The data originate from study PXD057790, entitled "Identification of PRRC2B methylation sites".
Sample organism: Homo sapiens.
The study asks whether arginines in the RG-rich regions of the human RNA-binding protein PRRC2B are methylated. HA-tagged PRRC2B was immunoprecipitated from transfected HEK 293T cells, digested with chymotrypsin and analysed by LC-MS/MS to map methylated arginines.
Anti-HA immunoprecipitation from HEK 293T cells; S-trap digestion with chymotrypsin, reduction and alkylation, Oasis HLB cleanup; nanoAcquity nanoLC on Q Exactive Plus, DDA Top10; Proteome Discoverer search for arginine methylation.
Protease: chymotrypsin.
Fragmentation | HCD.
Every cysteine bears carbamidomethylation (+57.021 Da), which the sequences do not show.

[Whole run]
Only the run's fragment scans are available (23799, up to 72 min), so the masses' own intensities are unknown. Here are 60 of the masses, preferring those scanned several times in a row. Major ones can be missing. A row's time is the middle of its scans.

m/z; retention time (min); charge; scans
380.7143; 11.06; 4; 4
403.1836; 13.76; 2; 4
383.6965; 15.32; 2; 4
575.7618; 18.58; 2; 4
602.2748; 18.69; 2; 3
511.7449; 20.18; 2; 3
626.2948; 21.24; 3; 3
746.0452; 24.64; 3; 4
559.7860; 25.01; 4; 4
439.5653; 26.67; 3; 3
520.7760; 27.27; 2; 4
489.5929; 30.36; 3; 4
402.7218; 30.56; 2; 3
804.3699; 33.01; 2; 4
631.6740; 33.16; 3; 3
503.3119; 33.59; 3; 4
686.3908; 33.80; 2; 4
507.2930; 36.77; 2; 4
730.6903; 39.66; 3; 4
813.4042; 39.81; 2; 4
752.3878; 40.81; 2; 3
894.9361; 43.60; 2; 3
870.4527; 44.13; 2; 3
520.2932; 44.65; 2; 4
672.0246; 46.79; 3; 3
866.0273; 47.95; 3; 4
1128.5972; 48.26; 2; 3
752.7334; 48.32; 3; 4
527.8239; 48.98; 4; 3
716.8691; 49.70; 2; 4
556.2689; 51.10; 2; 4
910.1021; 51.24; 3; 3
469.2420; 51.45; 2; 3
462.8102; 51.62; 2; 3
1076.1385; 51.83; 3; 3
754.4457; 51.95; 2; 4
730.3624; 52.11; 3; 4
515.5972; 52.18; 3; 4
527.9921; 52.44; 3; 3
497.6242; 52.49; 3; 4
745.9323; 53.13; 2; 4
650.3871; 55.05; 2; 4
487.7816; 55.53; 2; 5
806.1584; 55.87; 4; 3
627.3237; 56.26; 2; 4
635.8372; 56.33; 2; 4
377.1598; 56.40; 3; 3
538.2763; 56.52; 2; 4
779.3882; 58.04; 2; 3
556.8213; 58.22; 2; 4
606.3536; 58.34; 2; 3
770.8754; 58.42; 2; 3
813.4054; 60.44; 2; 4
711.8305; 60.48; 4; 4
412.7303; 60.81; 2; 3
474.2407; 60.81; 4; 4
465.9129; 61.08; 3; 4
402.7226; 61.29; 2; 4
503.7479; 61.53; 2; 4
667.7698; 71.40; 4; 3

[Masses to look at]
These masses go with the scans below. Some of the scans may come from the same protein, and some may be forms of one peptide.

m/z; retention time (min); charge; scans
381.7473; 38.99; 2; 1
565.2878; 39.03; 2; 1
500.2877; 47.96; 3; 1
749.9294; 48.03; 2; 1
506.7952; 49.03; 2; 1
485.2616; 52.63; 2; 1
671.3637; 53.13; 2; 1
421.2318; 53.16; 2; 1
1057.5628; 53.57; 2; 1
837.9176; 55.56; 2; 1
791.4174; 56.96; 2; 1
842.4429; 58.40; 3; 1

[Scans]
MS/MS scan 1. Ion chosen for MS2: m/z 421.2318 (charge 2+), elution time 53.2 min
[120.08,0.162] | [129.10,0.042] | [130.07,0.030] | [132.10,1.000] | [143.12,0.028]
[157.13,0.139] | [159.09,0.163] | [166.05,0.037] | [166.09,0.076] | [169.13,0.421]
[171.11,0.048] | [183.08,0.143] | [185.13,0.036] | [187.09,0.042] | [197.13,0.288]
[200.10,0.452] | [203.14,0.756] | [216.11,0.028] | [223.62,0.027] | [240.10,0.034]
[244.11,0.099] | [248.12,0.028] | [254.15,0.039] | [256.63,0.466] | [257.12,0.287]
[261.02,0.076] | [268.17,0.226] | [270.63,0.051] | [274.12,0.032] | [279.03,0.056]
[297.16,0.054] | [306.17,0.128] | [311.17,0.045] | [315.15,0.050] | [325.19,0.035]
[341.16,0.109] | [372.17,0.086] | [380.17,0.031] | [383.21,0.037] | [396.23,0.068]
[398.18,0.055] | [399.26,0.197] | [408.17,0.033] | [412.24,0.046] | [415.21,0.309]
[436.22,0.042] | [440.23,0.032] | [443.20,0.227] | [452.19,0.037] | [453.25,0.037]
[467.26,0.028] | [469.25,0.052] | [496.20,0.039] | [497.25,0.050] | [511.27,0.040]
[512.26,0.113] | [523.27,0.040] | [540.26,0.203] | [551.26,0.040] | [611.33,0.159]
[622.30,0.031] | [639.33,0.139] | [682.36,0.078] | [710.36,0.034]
Assignments: y1 +L = 132.10, y2 +A = 203.14, y4 +PV = 399.26, b2 +AQ = 200.10, b3 +G = 257.12, b4 +W = 443.20, b5 +P = 540.26, b6 +V = 639.33, b7 +A = 710.36, y2-H2O = 185.13, b2-NH3 = 183.08, b3-NH3 = 240.10, b6-NH3 = 622.30, a4 = 415.21, a5 = 512.26, a6 = 611.33, a7 = 682.36, VA-CO internal = 143.12, PV-CO internal = 169.13, VA internal = 171.11, PV internal = 197.13, GW-CO internal = 216.11, GW internal = 244.11, PVA internal = 268.17, GWP internal = 341.16, QGW internal = 372.17, WPV internal = 383.21, GWPV internal = 440.23, immonium W = 159.09
Top hit: AQGWPVAL - 99%
Source protein: Probable ATP-dependent RNA helicase DDX5 (DDX5, P17844)

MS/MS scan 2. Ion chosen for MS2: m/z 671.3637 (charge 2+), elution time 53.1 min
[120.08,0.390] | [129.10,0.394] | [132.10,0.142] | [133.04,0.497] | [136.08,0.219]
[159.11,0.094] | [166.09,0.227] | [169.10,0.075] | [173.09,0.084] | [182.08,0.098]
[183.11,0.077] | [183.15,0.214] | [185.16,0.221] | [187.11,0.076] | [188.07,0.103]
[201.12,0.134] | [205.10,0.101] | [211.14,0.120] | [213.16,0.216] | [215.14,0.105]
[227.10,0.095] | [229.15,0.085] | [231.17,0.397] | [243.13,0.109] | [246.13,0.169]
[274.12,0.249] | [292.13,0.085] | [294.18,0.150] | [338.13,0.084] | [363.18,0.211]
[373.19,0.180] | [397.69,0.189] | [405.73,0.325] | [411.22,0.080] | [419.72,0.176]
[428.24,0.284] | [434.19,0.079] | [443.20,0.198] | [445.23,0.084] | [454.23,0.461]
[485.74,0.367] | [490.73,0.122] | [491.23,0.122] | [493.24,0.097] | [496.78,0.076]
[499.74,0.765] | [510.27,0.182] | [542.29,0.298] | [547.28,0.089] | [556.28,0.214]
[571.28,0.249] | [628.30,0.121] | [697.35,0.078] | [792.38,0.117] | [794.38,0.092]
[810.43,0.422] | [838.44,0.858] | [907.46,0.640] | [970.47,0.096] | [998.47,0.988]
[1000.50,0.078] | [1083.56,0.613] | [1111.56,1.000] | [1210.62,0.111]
Assignments: y1 +L = 132.10, y2 +V = 231.17, b2 +LE = 243.13, b5 +RGD = 571.28, b6 +G = 628.30, b7(2+) +P = 363.18, b8 +I = 838.44, b8(2+) = 419.72, b9 +C = 998.47, b9(2+) = 499.74, b10 +L = 1111.56, b10(2+) = 556.28, b11 +V = 1210.62, y2-H2O = 213.16, b9-H2O(2+) = 490.73, b10-H2O(2+) = 547.28, a2 = 215.14, a10 = 1083.56, CLV internal = 373.19, immonium C(cam) = 133.04, b9-H2O(2+) isotope = 491.23
Top hit: LERGDGPICLVL - 99%
Source protein: Probable ATP-dependent RNA helicase DDX5 (DDX5, P17844) (or a close relative)

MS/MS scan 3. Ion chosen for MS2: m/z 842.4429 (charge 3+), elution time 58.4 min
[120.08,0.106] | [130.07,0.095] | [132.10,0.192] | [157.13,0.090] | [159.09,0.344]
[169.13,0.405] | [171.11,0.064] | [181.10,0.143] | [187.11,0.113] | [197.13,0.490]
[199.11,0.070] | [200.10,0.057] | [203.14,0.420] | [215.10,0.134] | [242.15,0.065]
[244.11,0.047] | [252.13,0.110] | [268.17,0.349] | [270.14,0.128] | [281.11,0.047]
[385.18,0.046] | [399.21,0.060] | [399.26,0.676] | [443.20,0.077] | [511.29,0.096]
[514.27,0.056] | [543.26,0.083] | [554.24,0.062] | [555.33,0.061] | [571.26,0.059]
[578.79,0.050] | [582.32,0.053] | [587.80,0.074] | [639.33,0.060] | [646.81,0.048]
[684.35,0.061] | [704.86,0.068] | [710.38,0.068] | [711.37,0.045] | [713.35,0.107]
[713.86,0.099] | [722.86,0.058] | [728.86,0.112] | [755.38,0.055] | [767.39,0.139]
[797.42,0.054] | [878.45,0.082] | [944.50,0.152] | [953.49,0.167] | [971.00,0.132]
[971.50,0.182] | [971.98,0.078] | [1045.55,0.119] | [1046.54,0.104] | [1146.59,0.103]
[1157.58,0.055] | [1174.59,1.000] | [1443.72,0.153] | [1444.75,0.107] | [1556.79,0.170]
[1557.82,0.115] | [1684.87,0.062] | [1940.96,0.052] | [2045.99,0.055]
Against scan 1, this peptide measures about 1683.86 Da heavier. Shared peaks include scan 1's y1, y2 and y4. Moved by the same mass: scan 1's b3 to 1940.96 (b18 here).
Assignments: y1 +L = 132.10, y2 +A = 203.14, y4 +PV = 399.26, b2 +DV = 215.10, b5 +IAR = 555.33, b7 +QN = 797.42, b7(2+) = 399.21, b8 +F = 944.50, b9 +T = 1045.55, b10 +E = 1174.59, b10(2+) = 587.80, b13 +PTA = 1443.72, b14 +I = 1556.79, b15 +Q = 1684.87, b16(2+) +A = 878.45, b18 +QG = 1940.96, b18(2+) = 971.00, b9-H2O(2+) = 514.27, b10-H2O(2+) = 578.79, b13-H2O(2+) = 713.35, b13-NH3(2+) = 713.86, a2 = 187.11, a10 = 1146.59, PV-CO internal = 169.13, VA internal = 171.11, PT-H2O internal = 181.10, PV internal = 197.13, PT internal = 199.11, QA internal = 200.10, IQ internal = 242.15, GW internal = 244.11, PTA-H2O internal = 252.13, PVA internal = 268.17, PTA internal = 270.14, QAQG internal = 385.18, AQGW internal = 443.20, PTAIQ internal = 511.29, immonium F = 120.08, immonium W = 159.09, b18(2+) isotope = 971.50
Top hit: DVIARQNFTEPTAIQAQGWPVAL - 99%
Source protein: Probable ATP-dependent RNA helicase DDX5 (DDX5, P17844)

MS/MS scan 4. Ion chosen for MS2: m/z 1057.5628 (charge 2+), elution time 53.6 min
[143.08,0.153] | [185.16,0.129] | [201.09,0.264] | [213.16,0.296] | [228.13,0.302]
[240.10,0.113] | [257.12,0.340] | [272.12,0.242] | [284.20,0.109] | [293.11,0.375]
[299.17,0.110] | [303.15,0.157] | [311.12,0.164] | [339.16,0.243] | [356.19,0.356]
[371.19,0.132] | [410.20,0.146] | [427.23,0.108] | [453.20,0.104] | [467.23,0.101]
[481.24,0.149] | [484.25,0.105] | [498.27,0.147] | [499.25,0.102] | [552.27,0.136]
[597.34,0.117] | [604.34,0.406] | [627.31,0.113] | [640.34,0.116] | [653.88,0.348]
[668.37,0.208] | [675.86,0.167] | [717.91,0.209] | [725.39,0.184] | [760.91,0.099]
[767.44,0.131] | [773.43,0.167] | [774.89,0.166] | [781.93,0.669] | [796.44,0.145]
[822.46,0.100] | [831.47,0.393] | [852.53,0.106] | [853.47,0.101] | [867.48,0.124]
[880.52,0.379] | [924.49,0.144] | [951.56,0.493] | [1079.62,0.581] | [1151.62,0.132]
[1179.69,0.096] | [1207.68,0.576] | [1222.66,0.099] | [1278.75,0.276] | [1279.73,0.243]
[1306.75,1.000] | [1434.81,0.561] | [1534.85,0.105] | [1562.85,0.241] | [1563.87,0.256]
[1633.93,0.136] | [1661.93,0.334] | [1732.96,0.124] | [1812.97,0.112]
Assignments: y2 +EY = 311.12, y4 +AA = 453.20, y5 +V = 552.27, b2 +VL = 213.16, b3 +A = 284.20, b7 = 767.44, b8 +L = 880.52, b9 +A = 951.56, b10 +Q = 1079.62, b11 +Q = 1207.68, b11(2+) = 604.34, b12 +V = 1306.75, b12(2+) = 653.88, b13 +Q = 1434.81, b13(2+) = 717.91, b14 +Q = 1562.85, b14(2+) = 781.93, b15 +V = 1661.93, b15(2+) = 831.47, b16 +A = 1732.96, y2-H2O = 293.11, b14-NH3(2+) = 773.43, b15-H2O(2+) = 822.46, a2 = 185.16, a8 = 852.53, a11 = 1179.69, a12 = 1278.75, a15 = 1633.93, AA internal = 143.08, AE internal = 201.09, QV internal = 228.13, QQ internal = 257.12, AAE internal = 272.12, QVA internal = 299.17, QQV internal = 356.19, VAAE internal = 371.19, AQQV internal = 427.23, PTRE internal = 484.25, PTREL internal = 597.34, PTRELA internal = 668.37, b14 isotope = 1563.87
Top hit: VLAPTRELAQQVQQVAAEY - 99%
Source protein: Probable ATP-dependent RNA helicase DDX5 (DDX5, P17844)

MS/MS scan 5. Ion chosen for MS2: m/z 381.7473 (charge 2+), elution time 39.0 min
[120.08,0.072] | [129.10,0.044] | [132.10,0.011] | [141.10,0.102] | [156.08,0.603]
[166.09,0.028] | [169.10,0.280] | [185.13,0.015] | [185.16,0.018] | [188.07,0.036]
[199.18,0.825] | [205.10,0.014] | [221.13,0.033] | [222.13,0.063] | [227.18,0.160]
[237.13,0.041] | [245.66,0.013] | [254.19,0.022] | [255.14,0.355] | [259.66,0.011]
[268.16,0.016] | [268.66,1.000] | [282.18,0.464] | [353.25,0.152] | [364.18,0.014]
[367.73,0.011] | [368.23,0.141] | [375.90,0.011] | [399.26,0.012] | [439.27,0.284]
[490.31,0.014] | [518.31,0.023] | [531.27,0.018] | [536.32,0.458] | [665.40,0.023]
Assignments: y1 +H = 156.08, y2 +V = 255.14, y3 +I = 368.23, y4 +A = 439.27, y5 +P = 536.32, y5(2+) = 268.66, b2 +LL = 227.18, y2-H2O = 237.13, a2 = 199.18, PA-CO internal = 141.10, PA internal = 169.10, AI internal = 185.13, LPA internal = 282.18
Top hit: LLPAIVH - 99%
Source protein: Probable ATP-dependent RNA helicase DDX5 (DDX5, P17844) (or a close relative)

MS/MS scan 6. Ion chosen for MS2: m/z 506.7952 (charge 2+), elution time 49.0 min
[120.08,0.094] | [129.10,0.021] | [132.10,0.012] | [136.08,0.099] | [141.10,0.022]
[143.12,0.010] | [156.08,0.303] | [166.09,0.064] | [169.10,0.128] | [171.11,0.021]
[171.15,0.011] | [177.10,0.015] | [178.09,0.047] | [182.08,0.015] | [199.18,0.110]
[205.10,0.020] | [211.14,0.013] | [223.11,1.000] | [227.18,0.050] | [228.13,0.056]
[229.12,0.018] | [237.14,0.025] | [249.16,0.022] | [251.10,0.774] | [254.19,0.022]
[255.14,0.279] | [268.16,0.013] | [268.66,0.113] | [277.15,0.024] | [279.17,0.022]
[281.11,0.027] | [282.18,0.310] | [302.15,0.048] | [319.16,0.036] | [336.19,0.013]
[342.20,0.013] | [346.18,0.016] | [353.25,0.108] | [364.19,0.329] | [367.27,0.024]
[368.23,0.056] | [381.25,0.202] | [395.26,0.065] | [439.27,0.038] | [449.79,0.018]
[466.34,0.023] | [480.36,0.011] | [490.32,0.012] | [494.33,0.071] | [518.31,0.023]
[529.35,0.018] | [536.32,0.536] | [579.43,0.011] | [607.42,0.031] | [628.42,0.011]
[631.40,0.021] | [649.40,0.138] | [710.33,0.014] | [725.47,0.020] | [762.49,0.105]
Relative to scan 5, the neutral mass is about 250.10 Da heavier. Recurring here: scan 5's y1, y2, y3, y4, y5 and y5(2+).
Assignments: y1 +H = 156.08, y2 +V = 255.14, y3 +I = 368.23, y4 +A = 439.27, y5 +P = 536.32, y5(2+) = 268.66, y6 +L = 649.40, y7 +L = 762.49, b2 +SY = 251.10, b3 +L = 364.19, y2-H2O = 237.14, b3-H2O = 346.18, a2 = 223.11, a3 = 336.19, PA-CO internal = 141.10, PA internal = 169.10, LL-CO internal = 199.18, LP internal = 211.14, LL internal = 227.18, YL-CO internal = 249.16, YL internal = 277.15, LPA internal = 282.18, PAIV internal = 381.25, LLPA internal = 395.26, immonium Y = 136.08
Top hit: SYLLPAIVH - 99%
Source protein: Probable ATP-dependent RNA helicase DDX5 (DDX5, P17844)

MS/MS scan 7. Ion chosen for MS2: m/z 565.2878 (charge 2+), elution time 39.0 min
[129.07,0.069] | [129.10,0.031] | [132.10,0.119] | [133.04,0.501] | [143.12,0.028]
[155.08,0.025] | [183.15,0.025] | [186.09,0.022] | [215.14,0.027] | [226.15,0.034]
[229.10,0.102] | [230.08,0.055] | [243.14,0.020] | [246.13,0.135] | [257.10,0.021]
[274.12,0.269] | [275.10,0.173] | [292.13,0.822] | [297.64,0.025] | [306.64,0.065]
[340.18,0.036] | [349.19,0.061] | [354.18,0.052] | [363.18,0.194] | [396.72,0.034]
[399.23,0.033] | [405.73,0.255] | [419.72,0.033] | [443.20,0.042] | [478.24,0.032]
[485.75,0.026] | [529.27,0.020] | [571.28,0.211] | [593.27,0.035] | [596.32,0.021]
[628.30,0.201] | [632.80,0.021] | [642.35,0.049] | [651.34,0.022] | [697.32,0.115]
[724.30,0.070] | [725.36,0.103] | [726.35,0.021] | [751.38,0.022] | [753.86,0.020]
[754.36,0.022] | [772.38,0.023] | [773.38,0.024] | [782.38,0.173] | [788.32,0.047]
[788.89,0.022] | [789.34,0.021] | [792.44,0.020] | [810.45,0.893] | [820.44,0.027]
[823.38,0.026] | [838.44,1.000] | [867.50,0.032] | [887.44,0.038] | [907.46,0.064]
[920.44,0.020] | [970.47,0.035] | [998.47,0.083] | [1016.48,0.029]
Compared with scan 2, this peptide measures about 212.15 Da lighter. Shared peaks include scan 2's b2, b5, b6, b7(2+), b8, b8(2+), b9 and y1.
Assignments: y1 +L = 132.10, y2 +C = 292.13, y8 = 887.44, y9 +E = 1016.48, b2 +LE = 243.14, b3 +R = 399.23, b5 +GD = 571.28, b6 +G = 628.30, b7 +P = 725.36, b7(2+) = 363.18, b8 +I = 838.44, b8(2+) = 419.72, b9 +C = 998.47, y2-H2O = 274.12, b7-H2O(2+) = 354.18, b8-H2O = 820.44, a2 = 215.14, a8 = 810.45, a9 = 970.47, GP internal = 155.08, immonium C(cam) = 133.04
Top hit: LERGDGPICL - 99%
Source protein: Probable ATP-dependent RNA helicase DDX5 (DDX5, P17844) (or a close relative)

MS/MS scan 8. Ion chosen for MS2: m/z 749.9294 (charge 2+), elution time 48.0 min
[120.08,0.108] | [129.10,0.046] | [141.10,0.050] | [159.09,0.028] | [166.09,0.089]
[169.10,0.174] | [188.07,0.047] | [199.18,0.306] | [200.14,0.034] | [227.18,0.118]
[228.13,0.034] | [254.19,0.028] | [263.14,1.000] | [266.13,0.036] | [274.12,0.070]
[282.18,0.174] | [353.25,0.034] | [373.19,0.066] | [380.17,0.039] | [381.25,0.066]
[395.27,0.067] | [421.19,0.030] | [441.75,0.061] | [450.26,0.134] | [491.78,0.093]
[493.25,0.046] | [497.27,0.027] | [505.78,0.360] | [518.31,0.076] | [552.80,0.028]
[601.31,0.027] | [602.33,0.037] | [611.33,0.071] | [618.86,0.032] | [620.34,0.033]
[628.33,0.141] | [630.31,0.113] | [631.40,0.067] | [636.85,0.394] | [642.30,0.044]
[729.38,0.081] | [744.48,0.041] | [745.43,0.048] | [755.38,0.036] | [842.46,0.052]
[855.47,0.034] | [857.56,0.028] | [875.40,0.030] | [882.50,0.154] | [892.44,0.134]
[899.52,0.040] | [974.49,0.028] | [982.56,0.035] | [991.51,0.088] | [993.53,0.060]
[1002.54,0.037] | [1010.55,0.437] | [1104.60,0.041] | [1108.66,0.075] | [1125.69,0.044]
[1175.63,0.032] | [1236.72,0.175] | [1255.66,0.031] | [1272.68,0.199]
Relative to scan 5, this peptide measures about 736.36 Da heavier. The peaks in common include scan 5's b2. Moved by the same mass: that scan's y1 to 892.44 (y7 here), y2 to 991.51 (y8 here), y3 to 1104.60 (y9 here), y4 to 1175.63 (y10 here), y5 to 1272.68 (y11 here).
Assignments: y1 +F = 166.09, y2 +P = 263.14, y5 +NHQ = 642.30, y7 +HI = 892.44, y8 +V = 991.51, y9 +I = 1104.60, y9(2+) = 552.80, y10 +A = 1175.63, y11 +P = 1272.68, y11(2+) = 636.85, b2 +LL = 227.18, b4 +PA = 395.27, b7 +IVH = 744.48, b8 +I = 857.56, b10 +NH = 1108.66, b11 +Q = 1236.72, b11(2+) = 618.86, y3-H2O = 373.19, y11-NH3 = 1255.66, y11-NH3(2+) = 628.33, a2 = 199.18, PA-CO internal = 141.10, PA internal = 169.10, IN-CO internal = 200.14, IN internal = 228.13, HQ internal = 266.13, LPA internal = 282.18, NHQ internal = 380.17, PAIV internal = 381.25, INHQ internal = 493.25, PAIVH internal = 518.31, PAIVHI internal = 631.40, immonium F = 120.08
Top hit: LLPAIVHINHQPF - 99%
Source protein: Probable ATP-dependent RNA helicase DDX5 (DDX5, P17844)

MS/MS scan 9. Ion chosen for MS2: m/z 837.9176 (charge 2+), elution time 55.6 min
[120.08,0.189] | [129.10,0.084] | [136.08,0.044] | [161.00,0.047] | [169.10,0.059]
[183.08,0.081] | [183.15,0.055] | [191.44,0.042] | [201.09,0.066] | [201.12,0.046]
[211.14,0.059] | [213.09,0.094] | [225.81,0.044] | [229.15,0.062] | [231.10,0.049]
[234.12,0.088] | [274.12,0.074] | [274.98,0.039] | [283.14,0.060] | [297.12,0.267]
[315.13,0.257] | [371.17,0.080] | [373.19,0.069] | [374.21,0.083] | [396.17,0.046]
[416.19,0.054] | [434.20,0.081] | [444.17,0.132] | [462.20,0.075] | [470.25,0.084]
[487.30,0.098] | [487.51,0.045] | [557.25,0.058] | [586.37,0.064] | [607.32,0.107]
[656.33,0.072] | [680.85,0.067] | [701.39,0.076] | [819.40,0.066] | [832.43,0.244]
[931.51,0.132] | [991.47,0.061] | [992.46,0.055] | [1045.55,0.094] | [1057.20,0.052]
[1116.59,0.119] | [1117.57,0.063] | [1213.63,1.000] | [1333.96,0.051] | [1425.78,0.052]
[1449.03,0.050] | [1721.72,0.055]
Assignments: y3 +ARQ = 374.21, y4 +I = 487.30, y5 +V = 586.37, y6 +D = 701.39, y7 +M = 832.43, y8 +V = 931.51, y9 +N = 1045.55, y10 +A = 1116.59, y11 +P = 1213.63, y11(2+) = 607.32, y12(2+) +F = 680.85, b2 +EA = 201.09, b3 +N = 315.13, b4 +F = 462.20, b2-H2O = 183.08, b3-H2O = 297.12, a4 = 434.20, PA internal = 169.10, PAN internal = 283.14, ANVM internal = 416.19, immonium F = 120.08
Top hit: EANFPANVMDVIARQ - 99%
Source protein: Probable ATP-dependent RNA helicase DDX5 (DDX5, P17844)

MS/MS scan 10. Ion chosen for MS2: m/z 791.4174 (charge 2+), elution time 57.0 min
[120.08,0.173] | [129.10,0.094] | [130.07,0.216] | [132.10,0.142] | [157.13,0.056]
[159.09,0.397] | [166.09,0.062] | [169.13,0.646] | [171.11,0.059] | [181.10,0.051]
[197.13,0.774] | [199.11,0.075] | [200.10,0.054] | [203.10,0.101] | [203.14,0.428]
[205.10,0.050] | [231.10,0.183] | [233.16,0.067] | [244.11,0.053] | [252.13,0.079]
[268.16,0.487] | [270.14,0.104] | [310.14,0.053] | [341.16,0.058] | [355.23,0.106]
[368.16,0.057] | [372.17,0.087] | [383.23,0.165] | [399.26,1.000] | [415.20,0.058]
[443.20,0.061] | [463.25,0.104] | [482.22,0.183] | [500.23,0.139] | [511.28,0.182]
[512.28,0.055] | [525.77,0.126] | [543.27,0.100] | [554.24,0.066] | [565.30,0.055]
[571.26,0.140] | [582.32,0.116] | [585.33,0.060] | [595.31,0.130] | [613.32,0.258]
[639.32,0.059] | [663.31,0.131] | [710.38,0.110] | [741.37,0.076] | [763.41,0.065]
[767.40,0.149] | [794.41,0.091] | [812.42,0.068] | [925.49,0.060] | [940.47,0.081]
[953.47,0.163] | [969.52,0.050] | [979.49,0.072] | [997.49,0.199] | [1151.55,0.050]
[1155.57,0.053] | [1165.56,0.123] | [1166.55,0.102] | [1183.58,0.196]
Relative to scan 1, this peptide measures about 740.37 Da heavier. Shared peaks include that scan's y1, y2 and y4. Shifted by that mass: that scan's b2 to 940.47 (b9 here), b3 to 997.49 (b10 here), b4 to 1183.58 (b11 here).
Assignments: y1 +L = 132.10, y2 +A = 203.14, y4 +PV = 399.26, y5 +W = 585.33, y9 = 969.52, b2 +TE = 231.10, b5 +PTA = 500.23, b6 +I = 613.32, b7 +Q = 741.37, b8 +A = 812.42, b9 +Q = 940.47, b10 +G = 997.49, b11 +W = 1183.58, b3-H2O = 310.14, b5-H2O = 482.22, b6-H2O = 595.31, b8-H2O = 794.41, b10-H2O = 979.49, b11-H2O = 1165.56, b11-NH3 = 1166.55, a2 = 203.10, a11 = 1155.57, PV-CO internal = 169.13, VA internal = 171.11, PT-H2O internal = 181.10, PV internal = 197.13, PT internal = 199.11, QA internal = 200.10, GW internal = 244.11, PTA-H2O internal = 252.13, PVA internal = 268.16, PTA internal = 270.14, GWP internal = 341.16, QGW internal = 372.17, PTAI internal = 383.23, AQGW internal = 443.20, PTAIQ internal = 511.28, PTAIQA internal = 582.32, immonium W = 159.09
Top hit: TEPTAIQAQGWPVAL - 99%
Source protein: Probable ATP-dependent RNA helicase DDX5 (DDX5, P17844)

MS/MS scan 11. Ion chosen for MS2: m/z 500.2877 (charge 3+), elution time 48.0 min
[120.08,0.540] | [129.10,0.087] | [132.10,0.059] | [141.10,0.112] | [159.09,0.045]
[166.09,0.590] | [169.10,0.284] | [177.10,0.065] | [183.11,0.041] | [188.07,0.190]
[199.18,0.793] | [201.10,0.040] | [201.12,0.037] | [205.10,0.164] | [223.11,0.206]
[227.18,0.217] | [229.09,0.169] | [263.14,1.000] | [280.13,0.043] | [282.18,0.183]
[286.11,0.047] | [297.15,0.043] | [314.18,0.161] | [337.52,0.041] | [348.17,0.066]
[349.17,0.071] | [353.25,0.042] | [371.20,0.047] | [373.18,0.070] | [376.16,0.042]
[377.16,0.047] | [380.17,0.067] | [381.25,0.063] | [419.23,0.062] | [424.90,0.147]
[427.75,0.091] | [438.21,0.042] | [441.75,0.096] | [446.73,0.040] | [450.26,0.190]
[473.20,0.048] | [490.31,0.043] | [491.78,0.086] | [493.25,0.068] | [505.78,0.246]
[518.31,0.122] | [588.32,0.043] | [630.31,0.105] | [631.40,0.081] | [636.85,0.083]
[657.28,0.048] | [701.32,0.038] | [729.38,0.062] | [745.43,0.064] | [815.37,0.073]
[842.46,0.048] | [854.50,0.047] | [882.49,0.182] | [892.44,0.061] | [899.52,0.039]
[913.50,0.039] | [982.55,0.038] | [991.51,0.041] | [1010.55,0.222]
Same neutral mass as scan 8, in a different charge state and at about the same time. Shared peaks include that scan's b2, y1, y2, y7, y8 and y11(2+).
Assignments: y1 +F = 166.09, y2 +P = 263.14, y7 = 892.44, y7(2+) = 446.73, y8 +V = 991.51, y10(2+) +AI = 588.32, y11(2+) +P = 636.85, y11(3+) = 424.90, b2 +LL = 227.18, y3-H2O = 373.18, y7-NH3(2+) = 438.21, a2 = 199.18, PA-CO internal = 141.10, PA internal = 169.10, LPA internal = 282.18, NHQ internal = 380.17, PAIV internal = 381.25, INHQ internal = 493.25, PAIVH internal = 518.31, PAIVHI internal = 631.40, immonium F = 120.08
Top hit: LLPAIVHINHQPF - 99%
Source protein: Probable ATP-dependent RNA helicase DDX5 (DDX5, P17844)

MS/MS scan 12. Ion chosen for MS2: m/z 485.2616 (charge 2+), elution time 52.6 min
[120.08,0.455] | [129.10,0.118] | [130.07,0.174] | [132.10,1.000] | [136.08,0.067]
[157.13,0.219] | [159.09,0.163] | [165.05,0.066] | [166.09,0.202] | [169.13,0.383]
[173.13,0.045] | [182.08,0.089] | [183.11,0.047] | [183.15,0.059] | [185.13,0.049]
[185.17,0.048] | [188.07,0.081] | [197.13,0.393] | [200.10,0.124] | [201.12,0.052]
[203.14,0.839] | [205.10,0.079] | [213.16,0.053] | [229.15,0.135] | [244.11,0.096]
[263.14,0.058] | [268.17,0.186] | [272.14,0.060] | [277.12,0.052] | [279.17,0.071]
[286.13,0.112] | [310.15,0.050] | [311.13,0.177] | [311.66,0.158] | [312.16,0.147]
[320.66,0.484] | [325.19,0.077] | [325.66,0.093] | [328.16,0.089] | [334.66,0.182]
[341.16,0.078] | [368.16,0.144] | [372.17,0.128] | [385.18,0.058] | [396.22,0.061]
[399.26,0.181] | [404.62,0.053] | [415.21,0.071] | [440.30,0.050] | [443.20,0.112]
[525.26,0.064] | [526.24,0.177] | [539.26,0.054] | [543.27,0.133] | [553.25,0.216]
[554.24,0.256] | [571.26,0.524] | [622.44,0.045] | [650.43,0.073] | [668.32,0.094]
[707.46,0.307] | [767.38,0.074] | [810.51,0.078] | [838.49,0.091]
Against scan 1, this peptide measures about 128.06 Da heavier. Shared peaks include scan 1's y1, y2 and y4. Shifted by that mass: scan 1's b2 to 328.16 (b3 here), b3 to 385.18 (b4 here), b4 to 571.26 (b5 here), b5 to 668.32 (b6 here), b6 to 767.38 (b7 here).
Assignments: y1 +L = 132.10, y2 +A = 203.14, y4 +PV = 399.26, b2 +QA = 200.10, b3 +Q = 328.16, b4 +G = 385.18, b5 +W = 571.26, b6 +P = 668.32, b7 +V = 767.38, y2-H2O = 185.13, b3-H2O = 310.15, b3-NH3 = 311.13, b4-NH3 = 368.16, b5-H2O = 553.25, b5-NH3 = 554.24, a5 = 543.27, PVA internal = 268.17, GWP internal = 341.16, QGW internal = 372.17, AQGW internal = 443.20, immonium W = 159.09
Top hit: QAQGWPVAL - 99%
Source protein: Probable ATP-dependent RNA helicase DDX5 (DDX5, P17844)

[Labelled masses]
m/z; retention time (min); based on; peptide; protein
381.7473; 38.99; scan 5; LLPAIVH; DDX5 (or a close relative)
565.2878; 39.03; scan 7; LERGDGPICL; DDX5 (or a close relative)
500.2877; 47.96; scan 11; LLPAIVHINHQPF; DDX5
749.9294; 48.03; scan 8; LLPAIVHINHQPF; DDX5
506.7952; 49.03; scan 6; SYLLPAIVH; DDX5
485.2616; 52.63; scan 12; QAQGWPVAL; DDX5
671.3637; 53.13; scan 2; LERGDGPICLVL; DDX5 (or a close relative)
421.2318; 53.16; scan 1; AQGWPVAL; DDX5
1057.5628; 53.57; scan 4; VLAPTRELAQQVQQVAAEY; DDX5
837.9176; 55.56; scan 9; EANFPANVMDVIARQ; DDX5
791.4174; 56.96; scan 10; TEPTAIQAQGWPVAL; DDX5
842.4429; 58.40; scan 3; DVIARQNFTEPTAIQAQGWPVAL; DDX5

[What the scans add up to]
- Scans 1, 2, 3, 4, 5, 6, 7, 8, 9, 10, 11 and 12: 11 peptides of Probable ATP-dependent RNA helicase DDX5 (DDX5, P17844). These scans cover residues 98-129 and 147-190 of its 614 residues. 3 of the peptides could also come from a close relative.